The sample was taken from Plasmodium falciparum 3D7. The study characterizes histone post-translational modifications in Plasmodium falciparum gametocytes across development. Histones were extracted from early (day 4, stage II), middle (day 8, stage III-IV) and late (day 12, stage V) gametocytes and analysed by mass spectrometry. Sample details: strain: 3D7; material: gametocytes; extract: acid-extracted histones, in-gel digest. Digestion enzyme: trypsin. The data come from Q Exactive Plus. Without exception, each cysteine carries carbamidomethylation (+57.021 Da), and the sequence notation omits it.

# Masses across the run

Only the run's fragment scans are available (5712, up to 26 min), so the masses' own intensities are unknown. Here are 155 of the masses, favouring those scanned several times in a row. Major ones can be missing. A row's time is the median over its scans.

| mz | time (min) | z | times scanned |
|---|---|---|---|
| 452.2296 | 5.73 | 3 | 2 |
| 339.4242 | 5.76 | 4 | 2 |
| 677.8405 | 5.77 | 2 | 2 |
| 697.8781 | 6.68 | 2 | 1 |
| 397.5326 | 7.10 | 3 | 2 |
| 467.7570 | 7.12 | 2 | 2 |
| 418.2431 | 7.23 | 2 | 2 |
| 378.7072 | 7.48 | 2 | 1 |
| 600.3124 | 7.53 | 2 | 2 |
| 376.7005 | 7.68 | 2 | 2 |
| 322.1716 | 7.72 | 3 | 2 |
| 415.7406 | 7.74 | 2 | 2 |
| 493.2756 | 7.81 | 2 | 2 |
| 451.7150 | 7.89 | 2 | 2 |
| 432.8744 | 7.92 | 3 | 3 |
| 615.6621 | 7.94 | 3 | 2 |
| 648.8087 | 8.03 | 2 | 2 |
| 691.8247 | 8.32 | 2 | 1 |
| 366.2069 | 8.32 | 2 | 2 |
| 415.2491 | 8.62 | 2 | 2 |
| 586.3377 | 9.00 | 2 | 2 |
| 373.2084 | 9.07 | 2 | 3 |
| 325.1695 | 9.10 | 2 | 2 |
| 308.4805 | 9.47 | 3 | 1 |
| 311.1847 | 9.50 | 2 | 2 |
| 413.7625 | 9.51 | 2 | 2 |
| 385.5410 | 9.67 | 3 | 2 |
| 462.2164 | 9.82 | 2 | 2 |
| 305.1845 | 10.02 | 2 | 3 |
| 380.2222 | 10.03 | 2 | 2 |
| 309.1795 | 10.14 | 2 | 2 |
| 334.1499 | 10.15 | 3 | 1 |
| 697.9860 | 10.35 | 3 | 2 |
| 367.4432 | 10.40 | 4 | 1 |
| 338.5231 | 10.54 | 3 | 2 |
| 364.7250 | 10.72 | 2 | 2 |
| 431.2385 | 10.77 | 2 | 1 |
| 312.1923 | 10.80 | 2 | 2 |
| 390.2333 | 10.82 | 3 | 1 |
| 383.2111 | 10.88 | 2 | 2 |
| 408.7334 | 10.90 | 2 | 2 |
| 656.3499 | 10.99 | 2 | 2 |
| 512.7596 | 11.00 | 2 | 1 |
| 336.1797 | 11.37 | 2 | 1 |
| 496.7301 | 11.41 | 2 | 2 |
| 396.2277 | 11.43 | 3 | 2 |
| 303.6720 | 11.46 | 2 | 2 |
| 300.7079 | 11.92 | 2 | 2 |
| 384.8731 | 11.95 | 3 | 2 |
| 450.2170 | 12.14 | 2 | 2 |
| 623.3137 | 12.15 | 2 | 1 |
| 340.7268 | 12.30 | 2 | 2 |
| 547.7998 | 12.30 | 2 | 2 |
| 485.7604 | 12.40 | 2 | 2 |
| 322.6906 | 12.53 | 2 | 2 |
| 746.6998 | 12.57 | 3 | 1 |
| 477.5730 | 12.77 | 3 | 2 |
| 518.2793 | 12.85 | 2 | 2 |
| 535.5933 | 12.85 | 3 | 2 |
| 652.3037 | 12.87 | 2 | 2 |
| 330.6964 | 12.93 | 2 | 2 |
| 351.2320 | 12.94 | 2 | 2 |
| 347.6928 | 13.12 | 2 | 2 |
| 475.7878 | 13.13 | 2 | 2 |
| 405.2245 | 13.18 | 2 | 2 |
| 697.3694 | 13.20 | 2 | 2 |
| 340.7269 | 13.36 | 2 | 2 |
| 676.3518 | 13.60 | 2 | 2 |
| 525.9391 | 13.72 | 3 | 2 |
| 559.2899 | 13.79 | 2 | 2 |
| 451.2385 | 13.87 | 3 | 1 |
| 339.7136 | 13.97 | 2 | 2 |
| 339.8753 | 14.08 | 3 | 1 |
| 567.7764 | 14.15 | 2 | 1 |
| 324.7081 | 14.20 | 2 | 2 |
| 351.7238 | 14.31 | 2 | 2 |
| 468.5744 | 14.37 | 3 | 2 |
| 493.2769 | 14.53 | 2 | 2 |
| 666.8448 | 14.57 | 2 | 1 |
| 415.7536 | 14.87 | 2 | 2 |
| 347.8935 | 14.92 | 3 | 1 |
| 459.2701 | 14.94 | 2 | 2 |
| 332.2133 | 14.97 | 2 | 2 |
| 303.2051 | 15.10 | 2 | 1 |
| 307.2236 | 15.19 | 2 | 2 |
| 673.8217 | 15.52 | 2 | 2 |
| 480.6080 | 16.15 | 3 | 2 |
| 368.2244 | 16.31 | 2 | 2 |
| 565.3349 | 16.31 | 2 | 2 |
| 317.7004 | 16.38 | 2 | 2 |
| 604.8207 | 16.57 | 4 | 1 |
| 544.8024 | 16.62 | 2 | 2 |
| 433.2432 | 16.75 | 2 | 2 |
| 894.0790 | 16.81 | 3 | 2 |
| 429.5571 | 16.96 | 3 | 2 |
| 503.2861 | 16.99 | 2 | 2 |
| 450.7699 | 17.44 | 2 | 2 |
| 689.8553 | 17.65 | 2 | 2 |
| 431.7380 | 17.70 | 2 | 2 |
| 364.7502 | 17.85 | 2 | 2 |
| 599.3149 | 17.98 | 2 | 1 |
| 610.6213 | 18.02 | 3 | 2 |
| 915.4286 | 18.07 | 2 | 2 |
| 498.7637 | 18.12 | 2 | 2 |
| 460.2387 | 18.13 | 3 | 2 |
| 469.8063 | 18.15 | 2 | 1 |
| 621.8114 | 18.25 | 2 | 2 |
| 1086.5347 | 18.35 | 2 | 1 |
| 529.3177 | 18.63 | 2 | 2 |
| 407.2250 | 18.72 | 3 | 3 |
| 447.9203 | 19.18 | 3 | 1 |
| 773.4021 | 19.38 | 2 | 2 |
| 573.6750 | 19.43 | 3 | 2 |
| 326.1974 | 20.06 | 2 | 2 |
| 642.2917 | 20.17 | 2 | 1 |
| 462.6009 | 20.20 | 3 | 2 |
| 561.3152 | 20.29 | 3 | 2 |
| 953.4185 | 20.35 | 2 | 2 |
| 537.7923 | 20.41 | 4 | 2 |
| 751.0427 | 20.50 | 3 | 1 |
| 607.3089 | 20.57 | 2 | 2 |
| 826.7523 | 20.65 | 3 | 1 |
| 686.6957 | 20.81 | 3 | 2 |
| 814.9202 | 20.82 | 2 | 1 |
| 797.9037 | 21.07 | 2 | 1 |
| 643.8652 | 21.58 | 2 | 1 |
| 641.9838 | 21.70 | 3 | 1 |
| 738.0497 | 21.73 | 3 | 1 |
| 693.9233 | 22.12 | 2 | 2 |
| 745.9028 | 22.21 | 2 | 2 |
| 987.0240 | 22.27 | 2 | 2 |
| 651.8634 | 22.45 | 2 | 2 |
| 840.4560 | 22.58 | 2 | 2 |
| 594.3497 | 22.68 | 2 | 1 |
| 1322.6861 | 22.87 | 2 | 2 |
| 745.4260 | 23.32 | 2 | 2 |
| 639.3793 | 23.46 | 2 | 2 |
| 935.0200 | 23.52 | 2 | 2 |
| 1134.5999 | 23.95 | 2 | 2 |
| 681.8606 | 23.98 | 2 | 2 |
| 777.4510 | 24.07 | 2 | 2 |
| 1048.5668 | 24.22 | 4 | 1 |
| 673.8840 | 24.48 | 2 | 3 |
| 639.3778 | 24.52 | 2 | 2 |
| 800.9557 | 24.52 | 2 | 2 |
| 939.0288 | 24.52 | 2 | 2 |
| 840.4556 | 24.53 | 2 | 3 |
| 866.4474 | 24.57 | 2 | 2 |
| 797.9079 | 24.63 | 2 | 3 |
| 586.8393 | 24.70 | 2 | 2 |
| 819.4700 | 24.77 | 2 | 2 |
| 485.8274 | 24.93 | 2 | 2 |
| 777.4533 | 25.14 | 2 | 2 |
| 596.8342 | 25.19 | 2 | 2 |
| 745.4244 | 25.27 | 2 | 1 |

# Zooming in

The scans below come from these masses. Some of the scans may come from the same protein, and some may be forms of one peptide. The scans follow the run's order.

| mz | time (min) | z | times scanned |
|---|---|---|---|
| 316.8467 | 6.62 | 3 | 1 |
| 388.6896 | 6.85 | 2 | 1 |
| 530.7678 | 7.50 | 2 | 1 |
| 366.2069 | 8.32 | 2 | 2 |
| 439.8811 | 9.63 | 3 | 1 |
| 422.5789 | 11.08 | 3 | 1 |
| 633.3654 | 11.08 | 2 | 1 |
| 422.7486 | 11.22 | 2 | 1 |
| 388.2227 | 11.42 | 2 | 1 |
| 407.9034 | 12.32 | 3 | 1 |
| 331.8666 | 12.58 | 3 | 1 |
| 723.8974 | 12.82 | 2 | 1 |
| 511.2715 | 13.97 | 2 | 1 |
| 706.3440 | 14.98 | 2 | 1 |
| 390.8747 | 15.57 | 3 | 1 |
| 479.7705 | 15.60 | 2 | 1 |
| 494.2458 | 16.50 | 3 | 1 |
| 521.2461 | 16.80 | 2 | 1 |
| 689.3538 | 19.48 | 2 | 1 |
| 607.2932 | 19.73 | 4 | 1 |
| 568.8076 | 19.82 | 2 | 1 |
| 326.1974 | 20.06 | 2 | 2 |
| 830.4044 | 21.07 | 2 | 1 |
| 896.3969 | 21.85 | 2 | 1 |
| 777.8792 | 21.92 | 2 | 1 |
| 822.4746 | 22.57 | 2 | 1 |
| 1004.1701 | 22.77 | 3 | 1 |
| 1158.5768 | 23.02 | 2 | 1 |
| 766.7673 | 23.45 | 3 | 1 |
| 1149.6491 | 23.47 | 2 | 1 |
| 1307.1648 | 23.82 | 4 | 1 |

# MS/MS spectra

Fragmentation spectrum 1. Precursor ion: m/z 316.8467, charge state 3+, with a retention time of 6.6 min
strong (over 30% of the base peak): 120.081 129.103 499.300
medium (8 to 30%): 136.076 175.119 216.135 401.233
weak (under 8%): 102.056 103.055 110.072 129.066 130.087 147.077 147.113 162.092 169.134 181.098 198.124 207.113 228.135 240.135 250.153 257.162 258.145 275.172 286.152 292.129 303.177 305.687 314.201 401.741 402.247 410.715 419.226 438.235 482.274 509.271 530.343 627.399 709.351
Fragment annotation: 120.081 = immonium F, 175.119 = y1, 198.124 = int. SK-H2O, 207.113 = a2, 216.135 = int. SK, 228.135 = int. VQ, 250.153 = y4++, 286.152 = y2-NH3, 303.177 = y2, 305.687 = y5-NH3++, 314.201 = y5++, 401.233 = y7++, 402.247 = y3, 482.274 = y4-NH3, 499.300 = y4, 627.399 = y5
Peptide candidates:
  FSSKPVQR, firm

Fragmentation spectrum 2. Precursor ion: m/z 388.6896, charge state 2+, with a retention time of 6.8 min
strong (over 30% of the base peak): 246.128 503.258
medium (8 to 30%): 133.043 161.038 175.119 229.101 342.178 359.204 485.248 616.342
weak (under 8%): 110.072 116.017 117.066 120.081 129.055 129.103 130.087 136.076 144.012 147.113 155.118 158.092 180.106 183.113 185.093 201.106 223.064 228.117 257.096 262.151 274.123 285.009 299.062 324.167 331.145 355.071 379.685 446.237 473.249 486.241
Fragment annotation: 133.043 = a1, 158.092 = y1-NH3, 175.119 = y1, 185.093 = int. SP, 246.128 = a2, 262.151 = y2, 274.123 = b2, 331.145 = b3, 342.178 = y3-NH3, 359.204 = y3, 379.685 = precursor-H2O++, 446.237 = y4, 485.248 = y5-H2O, 503.258 = y5, 616.342 = y6
Peptide candidates:
  CIGSPSR, firm

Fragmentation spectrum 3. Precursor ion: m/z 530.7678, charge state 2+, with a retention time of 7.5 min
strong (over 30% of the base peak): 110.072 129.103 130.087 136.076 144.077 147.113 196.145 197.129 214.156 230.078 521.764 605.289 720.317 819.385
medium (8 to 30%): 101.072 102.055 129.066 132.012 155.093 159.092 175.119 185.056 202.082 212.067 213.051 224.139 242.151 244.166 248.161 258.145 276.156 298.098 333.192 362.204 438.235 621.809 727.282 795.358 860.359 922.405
Fragment annotation: 101.072 = a1, 102.055 = immonium E, 129.103 = y1-H2O, 130.087 = y1-NH3, 147.113 = y1, 202.082 = int. DN-CO, 214.156 = a2, 224.139 = b2-H2O, 230.078 = int. DN, 242.151 = b2, 248.161 = y2, 362.204 = y3, 438.235 = b4-H2O, 521.764 = precursor-H2O++, 605.289 = y5, 720.317 = y6, 795.358 = b7-H2O, 819.385 = y7
Peptide candidates:
  QIVDNENTK, firm

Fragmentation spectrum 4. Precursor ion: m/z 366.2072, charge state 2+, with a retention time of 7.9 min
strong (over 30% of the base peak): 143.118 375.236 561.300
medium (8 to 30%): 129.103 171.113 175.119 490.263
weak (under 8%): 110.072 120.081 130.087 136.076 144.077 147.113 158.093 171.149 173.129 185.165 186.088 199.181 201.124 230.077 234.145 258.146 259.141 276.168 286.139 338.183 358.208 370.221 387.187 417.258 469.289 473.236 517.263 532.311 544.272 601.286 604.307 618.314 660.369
Fragment annotation: 143.118 = a2, 158.093 = y1-NH3, 171.113 = b2, 173.129 = int. VT-CO, 175.119 = y1, 201.124 = int. VT, 259.141 = y2-NH3, 276.168 = y2, 286.139 = int. VAD, 358.208 = y3-NH3, 375.236 = y3, 387.187 = int. ADVT, 473.236 = y4-NH3, 490.263 = y4, 544.272 = y5-NH3, 561.300 = y5, 660.369 = y6
Peptide candidates:
  AVADVTR, firm

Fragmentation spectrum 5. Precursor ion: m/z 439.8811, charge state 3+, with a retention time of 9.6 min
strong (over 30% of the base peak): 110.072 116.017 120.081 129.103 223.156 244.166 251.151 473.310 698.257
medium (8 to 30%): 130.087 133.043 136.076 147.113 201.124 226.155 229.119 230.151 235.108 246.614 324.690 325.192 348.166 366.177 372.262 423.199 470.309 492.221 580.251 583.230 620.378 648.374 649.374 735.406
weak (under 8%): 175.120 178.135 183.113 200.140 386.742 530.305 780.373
Fragment annotation: 110.072 = immonium H, 120.081 = immonium F, 129.103 = y1-H2O, 130.087 = y1-NH3, 133.043 = immonium C(cam), 147.113 = y1, 201.124 = int. ID-CO, 223.156 = a2, 226.155 = y2-H2O, 229.119 = int. ID, 230.151 = int. TK, 244.166 = y2, 251.151 = b2, 348.166 = b3-H2O, 366.177 = b3, 372.262 = y3, 423.199 = b4, 473.310 = y4, 583.230 = b5, 620.378 = y5, 698.257 = b6, 735.406 = y6
Peptide candidates:
  HIDGCDFTKPK, firm

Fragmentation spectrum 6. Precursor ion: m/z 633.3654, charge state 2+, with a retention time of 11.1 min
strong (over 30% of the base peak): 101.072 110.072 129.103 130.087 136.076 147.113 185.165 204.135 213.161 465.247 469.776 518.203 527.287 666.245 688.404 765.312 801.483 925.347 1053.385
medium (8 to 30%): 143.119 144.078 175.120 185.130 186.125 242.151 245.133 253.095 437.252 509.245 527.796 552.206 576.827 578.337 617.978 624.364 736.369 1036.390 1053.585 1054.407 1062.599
Fragment annotation: 101.072 = immonium Q, 110.072 = immonium H, 129.103 = y1-H2O, 130.087 = y1-NH3, 147.113 = y1, 185.165 = a2, 186.125 = y2-H2O, 204.135 = y2, 213.161 = b2, 242.151 = int. QI, 253.095 = int. DH, 437.252 = a4, 465.247 = b4, 469.776 = y8++, 527.287 = y9++, 576.827 = y10++, 578.337 = b5, 624.364 = precursor-H2O++, 688.404 = y6, 801.483 = y7, 1053.585 = y9, 1062.599 = b9
Peptide candidates:
  LVDHIKDQIGK, firm

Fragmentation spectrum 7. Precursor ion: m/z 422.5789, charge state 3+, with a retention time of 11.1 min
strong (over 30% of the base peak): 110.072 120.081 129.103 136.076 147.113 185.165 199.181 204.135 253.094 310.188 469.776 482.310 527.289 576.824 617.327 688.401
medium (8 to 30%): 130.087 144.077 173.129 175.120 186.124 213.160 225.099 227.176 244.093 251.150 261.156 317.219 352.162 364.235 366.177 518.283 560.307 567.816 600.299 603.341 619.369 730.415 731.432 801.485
The same neutral mass as scan 6, at another charge and at about the same time. Shared peaks include that scan's b2, y1, y2, y6, y7, y8++, y9++ and y10++.
Fragment annotation: 110.072 = immonium H, 129.103 = y1-H2O, 130.087 = y1-NH3, 147.113 = y1, 185.165 = a2, 186.124 = y2-H2O, 204.135 = y2, 213.160 = b2, 225.099 = int. DH-CO, 244.093 = int. DQ, 251.150 = int. HI, 253.094 = int. DH, 317.219 = y3, 352.162 = int. VDH, 366.177 = int. DHI, 469.776 = y8++, 518.283 = y9-H2O++, 527.289 = y9++, 560.307 = y5, 567.816 = y10-H2O++, 576.824 = y10++, 688.401 = y6, 801.485 = y7
Peptide candidates:
  LVDHIKDQIGK, firm

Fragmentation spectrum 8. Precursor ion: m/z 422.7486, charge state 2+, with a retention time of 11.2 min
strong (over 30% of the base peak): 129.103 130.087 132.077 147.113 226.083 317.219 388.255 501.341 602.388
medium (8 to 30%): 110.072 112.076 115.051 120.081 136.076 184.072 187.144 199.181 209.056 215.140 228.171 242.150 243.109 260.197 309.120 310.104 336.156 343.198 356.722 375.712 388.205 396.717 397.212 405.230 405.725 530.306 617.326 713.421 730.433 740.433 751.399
Fragment annotation: 129.103 = y1-H2O, 130.087 = y1-NH3, 147.113 = y1, 187.144 = int. TI-CO, 215.140 = int. TI, 226.083 = b2-NH3, 242.150 = int. IAG, 243.109 = b2, 260.197 = y2, 317.219 = y3, 343.198 = int. QTI, 356.722 = y7-H2O++, 388.255 = y4, 501.341 = y5, 602.388 = y6, 713.421 = y7-NH3
Peptide candidates:
  NQTIAGIK, firm

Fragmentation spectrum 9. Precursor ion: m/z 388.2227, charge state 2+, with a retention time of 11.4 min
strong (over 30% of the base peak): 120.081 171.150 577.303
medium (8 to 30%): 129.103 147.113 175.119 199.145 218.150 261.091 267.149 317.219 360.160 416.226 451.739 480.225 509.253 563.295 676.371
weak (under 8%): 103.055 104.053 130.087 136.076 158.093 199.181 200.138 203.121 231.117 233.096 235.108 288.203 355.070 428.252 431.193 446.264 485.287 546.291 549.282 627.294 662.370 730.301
Fragment annotation: 104.053 = immonium M, 129.103 = y1-H2O, 130.087 = y1-NH3, 147.113 = y1, 171.150 = a2, 199.145 = b2, 200.138 = y2-H2O, 218.150 = y2, 317.219 = y3, 360.160 = int. VME, 428.252 = y4-H2O, 431.193 = int. MEVA, 446.264 = y4, 577.303 = y5, 676.371 = y6
Peptide candidates:
  VVMEVAK, firm

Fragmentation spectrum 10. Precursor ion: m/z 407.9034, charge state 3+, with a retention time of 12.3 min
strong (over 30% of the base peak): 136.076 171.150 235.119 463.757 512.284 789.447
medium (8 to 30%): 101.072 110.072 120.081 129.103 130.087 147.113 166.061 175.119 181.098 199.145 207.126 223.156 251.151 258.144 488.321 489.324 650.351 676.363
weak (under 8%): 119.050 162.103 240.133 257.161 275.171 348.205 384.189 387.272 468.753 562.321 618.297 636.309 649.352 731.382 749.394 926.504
Fragment annotation: 101.072 = immonium Q, 110.072 = immonium H, 129.103 = y1-H2O, 130.087 = y1-NH3, 147.113 = y1, 171.150 = a2, 199.145 = b2, 207.126 = int. PH-CO, 223.156 = int. HI-CO, 235.119 = int. PH, 251.151 = int. HI, 257.161 = y2-H2O, 258.144 = y2-NH3, 275.171 = y2, 348.205 = int. PHI, 463.757 = y8++, 512.284 = y9++, 562.321 = y5, 636.309 = int. PHINSS, 676.363 = y6, 789.447 = y7, 926.504 = y8
Peptide candidates:
  VVPHINSSLQK, firm

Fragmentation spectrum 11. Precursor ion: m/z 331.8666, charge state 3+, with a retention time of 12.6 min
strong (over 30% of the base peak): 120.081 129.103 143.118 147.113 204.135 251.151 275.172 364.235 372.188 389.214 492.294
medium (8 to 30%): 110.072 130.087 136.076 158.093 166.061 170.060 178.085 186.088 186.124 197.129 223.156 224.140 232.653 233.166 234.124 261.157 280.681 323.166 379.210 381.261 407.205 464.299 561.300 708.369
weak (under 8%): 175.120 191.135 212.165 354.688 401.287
Fragment annotation: 110.072 = immonium H, 129.103 = y1-H2O, 130.087 = y1-NH3, 147.113 = y1, 158.093 = int. NA-CO, 186.088 = int. NA, 186.124 = y2-H2O, 204.135 = y2, 223.156 = a2, 251.151 = b2, 275.172 = y3, 364.235 = b3, 372.188 = y4-NH3, 379.210 = int. HLQ, 389.214 = y4, 464.299 = a4, 492.294 = b4
Peptide candidates:
  IHLQINAGK, firm

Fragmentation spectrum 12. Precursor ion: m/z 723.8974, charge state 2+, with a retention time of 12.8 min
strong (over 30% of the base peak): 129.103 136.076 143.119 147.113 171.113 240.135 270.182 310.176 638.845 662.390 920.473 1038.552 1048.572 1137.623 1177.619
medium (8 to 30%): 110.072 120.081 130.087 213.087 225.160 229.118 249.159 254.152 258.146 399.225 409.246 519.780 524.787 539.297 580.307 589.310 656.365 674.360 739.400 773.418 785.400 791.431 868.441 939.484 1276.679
Fragment annotation: 129.103 = y1-H2O, 130.087 = y1-NH3, 136.076 = immonium Y, 143.119 = a2, 147.113 = y1, 171.113 = b2, 229.118 = int. VE, 240.135 = int. EK-H2O, 254.152 = int. PGV, 258.146 = int. EK, 270.182 = b3, 310.176 = y2, 399.225 = b4, 409.246 = y3, 519.780 = b10++, 524.787 = y9++, 580.307 = y10-H2O++, 589.310 = y10++, 638.845 = y11++, 656.365 = b6, 662.390 = y6, 674.360 = y12++, 773.418 = y7-H2O, 785.400 = b7, 791.431 = y7, 920.473 = y8, 939.484 = b9, 1038.552 = b10, 1048.572 = y9, 1137.623 = b11, 1177.619 = y10, 1276.679 = y11
Peptide candidates:
  VAVEKEEPGVVYK, firm

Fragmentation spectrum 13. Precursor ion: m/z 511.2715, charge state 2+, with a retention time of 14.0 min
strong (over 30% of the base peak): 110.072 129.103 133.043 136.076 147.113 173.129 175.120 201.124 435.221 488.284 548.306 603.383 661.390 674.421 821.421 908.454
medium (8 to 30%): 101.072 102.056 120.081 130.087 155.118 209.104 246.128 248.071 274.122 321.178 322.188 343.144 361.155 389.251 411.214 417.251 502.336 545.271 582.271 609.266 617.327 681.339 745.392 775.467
Fragment annotation: 129.103 = y1-H2O, 130.087 = y1-NH3, 133.043 = immonium C(cam), 147.113 = y1, 173.129 = a2, 201.124 = b2, 246.128 = int. CL-CO, 248.071 = int. SC, 274.122 = int. CL, 321.178 = y3, 343.144 = b3-H2O, 361.155 = b3, 411.214 = y7++, 435.221 = y4, 548.306 = y5, 661.390 = y6, 821.421 = y7, 908.454 = y8
Peptide candidates:
  LSCLLNSSK, firm

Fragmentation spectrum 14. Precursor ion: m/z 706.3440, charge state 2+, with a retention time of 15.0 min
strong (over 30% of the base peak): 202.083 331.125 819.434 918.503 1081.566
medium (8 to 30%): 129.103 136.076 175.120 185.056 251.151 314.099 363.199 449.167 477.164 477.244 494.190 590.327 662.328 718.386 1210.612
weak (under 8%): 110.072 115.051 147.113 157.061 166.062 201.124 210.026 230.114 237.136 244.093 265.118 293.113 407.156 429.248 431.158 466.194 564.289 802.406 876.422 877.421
Fragment annotation: 136.076 = immonium Y, 175.120 = y1, 185.056 = b2-NH3, 201.124 = int. VT, 202.083 = b2, 230.114 = int. TQ, 244.093 = int. NE, 265.118 = int. EY-CO, 293.113 = int. EY, 314.099 = b3-NH3, 331.125 = b3, 363.199 = y3, 407.156 = int. NEY, 466.194 = a4, 477.164 = b4-NH3, 477.244 = y4, 494.190 = b4, 590.327 = y5, 718.386 = y6, 802.406 = y7-NH3, 819.434 = y7, 918.503 = y8, 1081.566 = y9, 1210.612 = y10
Peptide candidates:
  SNEYVTQLNSTR, firm

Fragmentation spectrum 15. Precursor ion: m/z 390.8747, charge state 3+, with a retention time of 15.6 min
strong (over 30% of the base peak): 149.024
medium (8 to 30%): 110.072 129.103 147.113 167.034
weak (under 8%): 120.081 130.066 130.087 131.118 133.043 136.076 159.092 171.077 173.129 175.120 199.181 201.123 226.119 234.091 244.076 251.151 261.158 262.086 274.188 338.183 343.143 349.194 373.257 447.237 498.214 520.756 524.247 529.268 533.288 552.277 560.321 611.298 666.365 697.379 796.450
Fragment annotation: 110.072 = immonium H, 129.103 = y1-H2O, 130.087 = y1-NH3, 133.043 = immonium C(cam), 147.113 = y1, 159.092 = immonium W, 261.158 = y2, 338.183 = int. TVH, 349.194 = y5++, 447.237 = y3, 498.214 = int. CTVH, 520.756 = y8-NH3++, 529.268 = y8++, 560.321 = y4, 611.298 = b5, 697.379 = y5, 796.450 = y6
Peptide candidates:
  ICTVHLWNK, firm

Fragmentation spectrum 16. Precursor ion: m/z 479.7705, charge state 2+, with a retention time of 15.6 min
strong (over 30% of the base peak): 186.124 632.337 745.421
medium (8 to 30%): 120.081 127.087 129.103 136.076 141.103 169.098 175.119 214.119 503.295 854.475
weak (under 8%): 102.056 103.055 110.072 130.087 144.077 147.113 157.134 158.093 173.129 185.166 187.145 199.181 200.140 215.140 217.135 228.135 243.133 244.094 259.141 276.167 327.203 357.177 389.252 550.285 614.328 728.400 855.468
Fragment annotation: 102.056 = immonium E, 158.093 = y1-NH3, 175.119 = y1, 186.124 = a2, 187.145 = int. IT-CO, 200.140 = int. NI-CO, 214.119 = b2, 215.140 = int. IT, 228.135 = int. NI, 243.133 = int. IE, 244.094 = int. EN, 259.141 = y2-NH3, 276.167 = y2, 327.203 = b3, 357.177 = int. IEN, 389.252 = y3, 503.295 = y4, 614.328 = y5-H2O, 632.337 = y5, 728.400 = y6-NH3, 745.421 = y6
Peptide candidates:
  NVIENITR, firm

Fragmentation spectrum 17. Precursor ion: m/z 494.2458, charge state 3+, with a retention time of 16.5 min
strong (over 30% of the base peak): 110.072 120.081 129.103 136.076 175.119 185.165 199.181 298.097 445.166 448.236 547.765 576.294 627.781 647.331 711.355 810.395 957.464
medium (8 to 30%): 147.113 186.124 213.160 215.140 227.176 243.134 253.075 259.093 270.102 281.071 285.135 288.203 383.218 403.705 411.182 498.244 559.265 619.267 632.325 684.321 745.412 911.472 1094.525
Fragment annotation: 110.072 = immonium H, 120.081 = immonium F, 136.076 = immonium Y, 175.119 = y1, 199.181 = a2, 227.176 = b2, 270.102 = int. CH-CO, 285.135 = int. HF, 288.203 = y2, 298.097 = int. CH, 411.182 = int. ICH, 445.166 = int. CHF, 448.236 = y3, 547.765 = y8++, 559.265 = y4-NH3, 576.294 = y4, 619.267 = y9-NH3++, 627.781 = y9++, 647.331 = y5, 684.321 = y10++, 810.395 = y6, 957.464 = y7, 1094.525 = y8
Peptide candidates:
  IICHFYAQCLR, firm
Likely also present: VIEEVSINVDHAR [z=3] - 213.160 = b2, 383.218 = y3, 498.244 = y4, 711.355 = y6, 911.472 = y8

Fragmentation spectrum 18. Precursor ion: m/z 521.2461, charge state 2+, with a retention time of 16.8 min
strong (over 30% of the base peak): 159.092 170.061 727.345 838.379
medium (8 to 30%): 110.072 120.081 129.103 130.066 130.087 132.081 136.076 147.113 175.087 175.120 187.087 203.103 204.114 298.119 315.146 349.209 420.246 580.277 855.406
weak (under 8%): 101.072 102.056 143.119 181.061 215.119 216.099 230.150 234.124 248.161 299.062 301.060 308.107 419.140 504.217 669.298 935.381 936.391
Fragment annotation: 101.072 = immonium Q, 120.081 = immonium F, 129.103 = y1-H2O, 130.087 = y1-NH3, 147.113 = y1, 159.092 = immonium W, 203.103 = int. TT, 230.150 = y2-H2O, 248.161 = y2, 298.119 = b2-NH3, 308.107 = int. FC, 315.146 = b2, 349.209 = y3, 420.246 = y4, 580.277 = y5, 727.345 = y6, 838.379 = y7-NH3, 855.406 = y7
Peptide candidates:
  WQFCATTK, firm

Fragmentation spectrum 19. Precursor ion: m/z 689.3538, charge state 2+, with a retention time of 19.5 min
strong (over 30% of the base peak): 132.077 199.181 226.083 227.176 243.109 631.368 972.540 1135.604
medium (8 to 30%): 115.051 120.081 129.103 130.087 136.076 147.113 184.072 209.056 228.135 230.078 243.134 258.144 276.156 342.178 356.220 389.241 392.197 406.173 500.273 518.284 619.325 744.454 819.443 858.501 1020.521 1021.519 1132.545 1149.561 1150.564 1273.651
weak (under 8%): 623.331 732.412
Fragment annotation: 129.103 = y1-H2O, 130.087 = y1-NH3, 136.076 = immonium Y, 147.113 = y1, 199.181 = int. II-CO, 226.083 = b2-NH3, 227.176 = int. II, 228.135 = int. NI, 243.109 = b2, 243.134 = int. IE, 258.144 = y2-H2O, 276.156 = y2, 342.178 = int. NNI, 356.220 = int. IIE, 389.241 = y3, 406.173 = b3, 500.273 = y4-H2O, 518.284 = y4, 623.331 = y10-H2O++, 631.368 = y5, 744.454 = y6, 858.501 = y7, 972.540 = y8, 1135.604 = y9
Peptide candidates:
  NQYNNIIELEK, firm

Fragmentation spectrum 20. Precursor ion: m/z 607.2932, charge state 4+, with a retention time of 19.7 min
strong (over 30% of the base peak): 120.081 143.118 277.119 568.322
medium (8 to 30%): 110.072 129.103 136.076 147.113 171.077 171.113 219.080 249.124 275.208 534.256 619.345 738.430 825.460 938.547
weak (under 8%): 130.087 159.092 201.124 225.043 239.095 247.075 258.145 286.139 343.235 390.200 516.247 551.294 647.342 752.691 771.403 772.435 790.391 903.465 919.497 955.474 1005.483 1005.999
Fragment annotation: 110.072 = immonium H, 120.081 = immonium F, 129.103 = y1-H2O, 130.087 = y1-NH3, 136.076 = immonium Y, 143.118 = a2, 147.113 = y1, 159.092 = immonium W, 171.113 = b2, 258.145 = a3, 275.208 = y2, 286.139 = b3, 752.691 = y18+++, 771.403 = y6, 790.391 = y19+++, 1005.483 = y16++
Peptide candidates:
  GIDMTSLDHDKQWQFYADKK, good

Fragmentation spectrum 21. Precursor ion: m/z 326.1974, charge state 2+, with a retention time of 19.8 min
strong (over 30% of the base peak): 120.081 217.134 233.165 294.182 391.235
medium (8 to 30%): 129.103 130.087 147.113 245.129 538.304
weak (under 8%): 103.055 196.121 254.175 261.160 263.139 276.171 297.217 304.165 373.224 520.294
Fragment annotation: none made
Peptide candidates: no reliable match

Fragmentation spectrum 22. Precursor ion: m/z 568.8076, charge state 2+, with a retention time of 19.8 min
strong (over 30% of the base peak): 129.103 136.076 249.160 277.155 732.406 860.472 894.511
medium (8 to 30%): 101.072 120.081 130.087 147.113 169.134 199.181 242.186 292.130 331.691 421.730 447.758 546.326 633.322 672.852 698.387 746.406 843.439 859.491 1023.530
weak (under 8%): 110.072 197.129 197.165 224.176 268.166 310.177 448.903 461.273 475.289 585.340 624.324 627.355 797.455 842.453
Fragment annotation: 101.072 = immonium Q, 129.103 = y1-H2O, 130.087 = y1-NH3, 136.076 = immonium Y, 147.113 = y1, 249.160 = a2, 277.155 = b2, 292.130 = int. YQ, 421.730 = y7-H2O++, 475.289 = y4, 546.326 = y5, 732.406 = y6, 842.453 = y7-H2O, 843.439 = y7-NH3, 860.472 = y7, 1023.530 = y8
Peptide candidates:
  LYQWANTLK, firm
Likely also present: KLPVAFGLYK [z=2] - 242.186 = b2, 310.177 = y2, 627.355 = y5, 698.387 = y6, 797.455 = y7, 894.511 = y8

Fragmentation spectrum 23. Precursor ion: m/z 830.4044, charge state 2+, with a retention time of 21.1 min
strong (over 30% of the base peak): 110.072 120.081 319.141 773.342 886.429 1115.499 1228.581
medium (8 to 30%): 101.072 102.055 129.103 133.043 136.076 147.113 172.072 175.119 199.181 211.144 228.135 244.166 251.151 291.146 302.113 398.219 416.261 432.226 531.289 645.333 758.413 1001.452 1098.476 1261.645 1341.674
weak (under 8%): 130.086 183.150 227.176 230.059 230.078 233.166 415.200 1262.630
Fragment annotation: 102.055 = immonium E, 120.081 = immonium F, 172.072 = b2, 175.119 = y1, 183.150 = int. IP-CO, 199.181 = int. II-CO, 211.144 = int. IP, 227.176 = int. II, 228.135 = int. IN, 230.078 = int. ND, 291.146 = a3, 302.113 = b3-NH3, 319.141 = b3, 415.200 = b4-NH3, 432.226 = b4, 773.342 = y6, 886.429 = y7, 1001.452 = y8, 1098.476 = y9-NH3, 1115.499 = y9, 1228.581 = y10, 1341.674 = y11
Peptide candidates:
  NGFIINDIPNEEER, firm

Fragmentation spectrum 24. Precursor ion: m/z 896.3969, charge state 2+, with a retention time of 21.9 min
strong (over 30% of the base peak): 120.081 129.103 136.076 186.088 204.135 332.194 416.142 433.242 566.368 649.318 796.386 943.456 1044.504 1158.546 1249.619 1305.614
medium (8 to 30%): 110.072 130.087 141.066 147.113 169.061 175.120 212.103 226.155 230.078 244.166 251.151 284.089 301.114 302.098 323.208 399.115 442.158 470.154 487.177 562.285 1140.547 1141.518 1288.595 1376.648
Fragment annotation: 120.081 = immonium F, 129.103 = y1-H2O, 130.087 = y1-NH3, 147.113 = y1, 169.061 = b2-NH3, 186.088 = b2, 204.135 = y2, 230.078 = int. ND, 284.089 = b3-NH3, 301.114 = b3, 302.098 = int. DDA, 332.194 = y4, 399.115 = b4-NH3, 416.142 = b4, 433.242 = y5, 470.154 = b5-NH3, 487.177 = b5, 562.285 = y6, 649.318 = y7, 796.386 = y8, 943.456 = y9, 1044.504 = y10, 1141.518 = y11-NH3, 1158.546 = y11, 1288.595 = y12-NH3, 1305.614 = y12, 1376.648 = y13
Peptide candidates:
  ANDDAFNTFFSETGAGK, firm

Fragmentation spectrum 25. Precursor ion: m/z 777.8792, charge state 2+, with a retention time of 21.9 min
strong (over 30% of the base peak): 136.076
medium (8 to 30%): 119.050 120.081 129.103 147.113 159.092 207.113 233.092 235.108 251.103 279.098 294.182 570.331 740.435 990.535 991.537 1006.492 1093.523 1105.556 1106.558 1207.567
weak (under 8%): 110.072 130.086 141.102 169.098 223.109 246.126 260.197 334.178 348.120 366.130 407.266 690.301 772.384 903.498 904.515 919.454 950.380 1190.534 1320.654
Fragment annotation: 120.081 = immonium F, 129.103 = y1-H2O, 130.086 = y1-NH3, 136.076 = immonium Y, 147.113 = y1, 207.113 = a2, 235.108 = b2, 260.197 = y2, 570.331 = y4, 772.384 = y6, 919.454 = y7, 1006.492 = y8, 1093.523 = y9, 1190.534 = y10-NH3, 1207.567 = y10, 1320.654 = y11
Peptide candidates:
  YAINSSFSDFYLK, firm

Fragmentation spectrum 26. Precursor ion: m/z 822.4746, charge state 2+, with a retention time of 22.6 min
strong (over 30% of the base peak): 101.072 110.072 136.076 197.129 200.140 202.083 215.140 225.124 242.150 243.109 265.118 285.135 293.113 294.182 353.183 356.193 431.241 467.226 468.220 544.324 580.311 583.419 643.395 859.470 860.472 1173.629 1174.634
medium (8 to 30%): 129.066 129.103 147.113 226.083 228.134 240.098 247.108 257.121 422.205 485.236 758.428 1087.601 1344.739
Fragment annotation: 101.072 = immonium Q, 129.103 = y1-H2O, 136.076 = immonium Y, 147.113 = y1, 265.118 = a2, 293.113 = b2, 583.419 = y5
Peptide candidates:
  EYVLNQNSLPLLLK, tentative

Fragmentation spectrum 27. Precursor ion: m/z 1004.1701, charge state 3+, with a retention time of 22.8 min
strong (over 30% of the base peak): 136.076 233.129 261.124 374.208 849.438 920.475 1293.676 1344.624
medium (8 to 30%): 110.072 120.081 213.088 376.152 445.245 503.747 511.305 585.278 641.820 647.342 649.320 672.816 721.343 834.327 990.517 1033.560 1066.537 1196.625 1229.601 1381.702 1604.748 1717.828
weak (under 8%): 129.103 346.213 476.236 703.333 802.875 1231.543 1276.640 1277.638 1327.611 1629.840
Fragment annotation: 110.072 = immonium H, 120.081 = immonium F, 129.103 = y1-H2O, 136.076 = immonium Y, 213.088 = int. DP, 233.129 = int. PY-CO, 261.124 = int. PY, 374.208 = int. PYI, 376.152 = int. YDP, 445.245 = int. PYLA, 476.236 = y4, 511.305 = b4, 647.342 = y11++, 672.816 = b11++, 703.333 = int. PYIEEA, 721.343 = b12++, 802.875 = b13++, 849.438 = y7, 920.475 = y8, 1033.560 = y9, 1066.537 = b9, 1196.625 = y10, 1229.601 = b10, 1276.640 = y11-NH3, 1277.638 = y11-NH3 isotope, 1293.676 = y11, 1327.611 = b11-NH3, 1344.624 = b11, 1604.748 = b13, 1717.828 = b14
Peptide candidates:
  LFLHPSEQNYDPYIPYLAPYIEEAK, firm

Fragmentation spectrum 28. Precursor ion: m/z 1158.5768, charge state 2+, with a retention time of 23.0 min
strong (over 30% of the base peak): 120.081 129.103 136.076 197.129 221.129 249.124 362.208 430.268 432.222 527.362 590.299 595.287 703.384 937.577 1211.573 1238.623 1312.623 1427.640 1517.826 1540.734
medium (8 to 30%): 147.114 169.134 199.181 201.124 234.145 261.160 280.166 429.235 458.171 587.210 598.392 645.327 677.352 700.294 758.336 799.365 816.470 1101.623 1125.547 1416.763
Fragment annotation: 120.081 = immonium F, 129.103 = y1-H2O, 136.076 = immonium Y, 147.114 = y1, 201.124 = int. LS, 221.129 = a2, 249.124 = b2, 261.160 = y2, 362.208 = b3, 429.235 = int. LLSD, 432.222 = y4, 595.287 = y5, 677.352 = b6, 1211.573 = y10, 1312.623 = y11, 1427.640 = y12, 1540.734 = y13
Peptide candidates:
  TFLLSDVLDTPNIEYYGNNK, firm

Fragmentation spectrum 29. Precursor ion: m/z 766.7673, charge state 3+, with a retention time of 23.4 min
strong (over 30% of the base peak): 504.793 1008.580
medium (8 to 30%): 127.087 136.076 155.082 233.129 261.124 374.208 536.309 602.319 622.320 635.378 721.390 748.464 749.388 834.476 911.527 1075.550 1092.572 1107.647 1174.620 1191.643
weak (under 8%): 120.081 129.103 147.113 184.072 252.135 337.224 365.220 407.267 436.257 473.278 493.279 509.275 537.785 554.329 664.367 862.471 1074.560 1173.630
Fragment annotation: 120.081 = immonium F, 127.087 = a2, 129.103 = y1-H2O, 136.076 = immonium Y, 147.113 = y1, 155.082 = b2, 233.129 = int. PY-CO, 252.135 = b3, 261.124 = int. PY, 337.224 = a4, 365.220 = b4, 374.208 = int. PYI, 407.267 = y3, 436.257 = int. PPIQ, 473.278 = int. VPYI, 493.279 = b5, 504.793 = y8++, 536.309 = y4, 554.329 = y9++, 602.319 = int. PYIVE, 622.320 = b6, 635.378 = y5, 664.367 = int. PPIQEV, 721.390 = b7, 748.464 = y6, 749.388 = int. PYIVEF, 834.476 = b8, 911.527 = y7, 1008.580 = y8, 1074.560 = b11-H2O, 1075.550 = b11-NH3, 1092.572 = b11, 1107.647 = y9, 1173.630 = b12-H2O, 1174.620 = b12-NH3, 1191.643 = b12
Peptide candidates:
  GPPIQEVINSGVVPYIVEFLK, firm

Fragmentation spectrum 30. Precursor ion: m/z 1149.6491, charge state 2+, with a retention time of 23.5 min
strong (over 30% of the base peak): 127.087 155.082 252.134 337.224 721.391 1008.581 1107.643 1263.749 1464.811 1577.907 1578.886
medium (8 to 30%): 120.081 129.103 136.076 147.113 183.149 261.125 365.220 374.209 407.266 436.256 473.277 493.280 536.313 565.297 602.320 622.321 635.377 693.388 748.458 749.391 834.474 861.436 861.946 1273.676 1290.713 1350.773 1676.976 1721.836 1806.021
Same neutral mass as scan 29, at another charge and at about the same time. The peaks in common include that scan's b8, y1, y3, y4, y5, y6, y8 and y9.
Fragment annotation: 120.081 = immonium F, 127.087 = a2, 129.103 = y1-H2O, 136.076 = immonium Y, 147.113 = y1, 155.082 = b2, 252.134 = b3, 261.125 = int. PY, 337.224 = a4, 365.220 = b4, 374.209 = int. PYI, 407.266 = y3, 436.256 = int. PPIQ, 473.277 = int. VPYI, 493.280 = b5, 536.313 = y4, 565.297 = int. PPIQE, 602.320 = int. PYIVE, 622.321 = b6, 635.377 = y5, 721.391 = b7, 748.458 = y6, 749.391 = int. PYIVEF, 834.474 = b8, 1008.581 = y8, 1107.643 = y9, 1263.749 = y11, 1273.676 = b13-NH3, 1290.713 = b13, 1350.773 = y12, 1464.811 = y13, 1577.907 = y14, 1676.976 = y15, 1806.021 = y16
Peptide candidates:
  GPPIQEVINSGVVPYIVEFLK, firm

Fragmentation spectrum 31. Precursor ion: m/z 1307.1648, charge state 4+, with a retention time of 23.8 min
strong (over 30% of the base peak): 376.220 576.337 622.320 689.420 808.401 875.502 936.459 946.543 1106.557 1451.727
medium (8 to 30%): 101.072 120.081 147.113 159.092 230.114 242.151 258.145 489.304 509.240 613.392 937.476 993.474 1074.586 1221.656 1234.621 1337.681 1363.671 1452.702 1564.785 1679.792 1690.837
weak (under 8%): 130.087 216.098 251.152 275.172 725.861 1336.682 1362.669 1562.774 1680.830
Fragment annotation: none made
Peptide candidates: not identified

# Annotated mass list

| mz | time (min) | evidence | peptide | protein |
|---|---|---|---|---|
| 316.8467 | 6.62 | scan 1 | FSSKPVQR | Cytochrome b-c1 complex subunit 7, putative (Q8IJS2) |
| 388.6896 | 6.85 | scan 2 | CIGSPSR | vapA |
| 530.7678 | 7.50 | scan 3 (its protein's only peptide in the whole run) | QIVDNENTK | Vesicle-fusing ATPase (O77313) (rests on one peptide) |
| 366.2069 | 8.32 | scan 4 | AVADVTR | T-complex protein 1 subunit delta (C0H5I7) |
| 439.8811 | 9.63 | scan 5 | HIDGCDFTKPK | PFS47 |
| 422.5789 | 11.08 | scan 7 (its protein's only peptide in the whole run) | LVDHIKDQIGK | Enhancer of rudimentary homolog (Q8IJ30) (rests on one peptide) |
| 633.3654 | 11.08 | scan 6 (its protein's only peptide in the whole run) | LVDHIKDQIGK | Enhancer of rudimentary homolog (Q8IJ30) (rests on one peptide) |
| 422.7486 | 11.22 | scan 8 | NQTIAGIK | PFS47 |
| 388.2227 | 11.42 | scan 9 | VVMEVAK | vapA |
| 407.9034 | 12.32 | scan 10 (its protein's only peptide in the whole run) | VVPHINSSLQK | Tubulin-specific chaperone A (Q8I250) (rests on one peptide) |
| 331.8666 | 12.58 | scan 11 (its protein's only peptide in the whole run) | IHLQINAGK | 26S proteasome regulatory subunit RPN13, putative (Q8ILV5) (rests on one peptide) |
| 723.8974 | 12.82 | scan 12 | VAVEKEEPGVVYK | vapA |
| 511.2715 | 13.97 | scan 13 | LSCLLNSSK | Importin subunit alpha (Q8IAW0) |
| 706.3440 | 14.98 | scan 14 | SNEYVTQLNSTR | Importin subunit alpha (Q8IAW0) |
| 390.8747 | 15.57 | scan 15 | ICTVHLWNK | PFS47 |
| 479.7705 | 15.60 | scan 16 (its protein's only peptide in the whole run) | NVIENITR | Uncharacterized protein (A0A5K1K836) (rests on one peptide) |
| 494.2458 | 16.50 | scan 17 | IICHFYAQCLR | vapA |
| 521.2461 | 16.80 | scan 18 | WQFCATTK | Cytochrome b-c1 complex subunit 7, putative (Q8IJS2) |
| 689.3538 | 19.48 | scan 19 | NQYNNIIELEK | PFS47 |
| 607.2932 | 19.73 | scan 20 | GIDMTSLDHDKQWQFYADKK | vapA |
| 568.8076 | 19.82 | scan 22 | LYQWANTLK | T-complex protein 1 subunit delta (C0H5I7) |
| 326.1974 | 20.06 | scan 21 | unknown | - |
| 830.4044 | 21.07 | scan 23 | NGFIINDIPNEEER | PFS47 |
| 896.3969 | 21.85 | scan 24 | ANDDAFNTFFSETGAGK | Tubulin alpha chain (Q6ZLZ9) |
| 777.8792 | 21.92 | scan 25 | YAINSSFSDFYLK | PFS47 |
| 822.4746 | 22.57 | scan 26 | EYVLNQNSLPLLLK (uncertain) | Importin subunit alpha (Q8IAW0), if the peptide is right |
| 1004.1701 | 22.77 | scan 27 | LFLHPSEQNYDPYIPYLAPYIEEAK | Cytochrome b-c1 complex subunit 7, putative (Q8IJS2) |
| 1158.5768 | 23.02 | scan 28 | TFLLSDVLDTPNIEYYGNNK | PFS47 |
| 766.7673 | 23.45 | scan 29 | GPPIQEVINSGVVPYIVEFLK | Importin subunit alpha (Q8IAW0) |
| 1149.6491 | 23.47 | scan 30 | GPPIQEVINSGVVPYIVEFLK | Importin subunit alpha (Q8IAW0) |
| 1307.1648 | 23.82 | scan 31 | unknown | - |

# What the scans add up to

- Scans 1, 18 and 27: 3 peptides of Cytochrome b-c1 complex subunit 7, putative (PF3D7_1012300, Q8IJS2). These scans cover residues 14-21, 57-64 and 114-138 of its 192 residues.
- Scans 2, 9, 12, 17 and 20: 5 peptides of V-type proton ATPase catalytic subunit A (vapA, Q76NM6). These scans cover residues 4-16, 114-133, 388-394, 501-507 and 537-547 of its 611 residues.
- Scans 4 and 22: 2 peptides of T-complex protein 1 subunit delta (PF3D7_1357800, C0H5I7). These scans cover residues 32-38 and 426-434 of its 529 residues.
- Scans 5, 8, 15, 19, 23, 25 and 28: 7 peptides of Female gametocyte surface protein P47 (PFS47, Q8IDN0). These scans cover residues 122-134, 181-191, 283-293, 300-322, 324-331 and 359-378 of its 439 residues.
- Scans 13, 14, 29 and 30: 3 peptides of Importin subunit alpha (PF3D7_0812400, Q8IAW0). These scans cover residues 102-113, 124-144 and 350-358 of its 545 residues. Scan 26 may belong here too.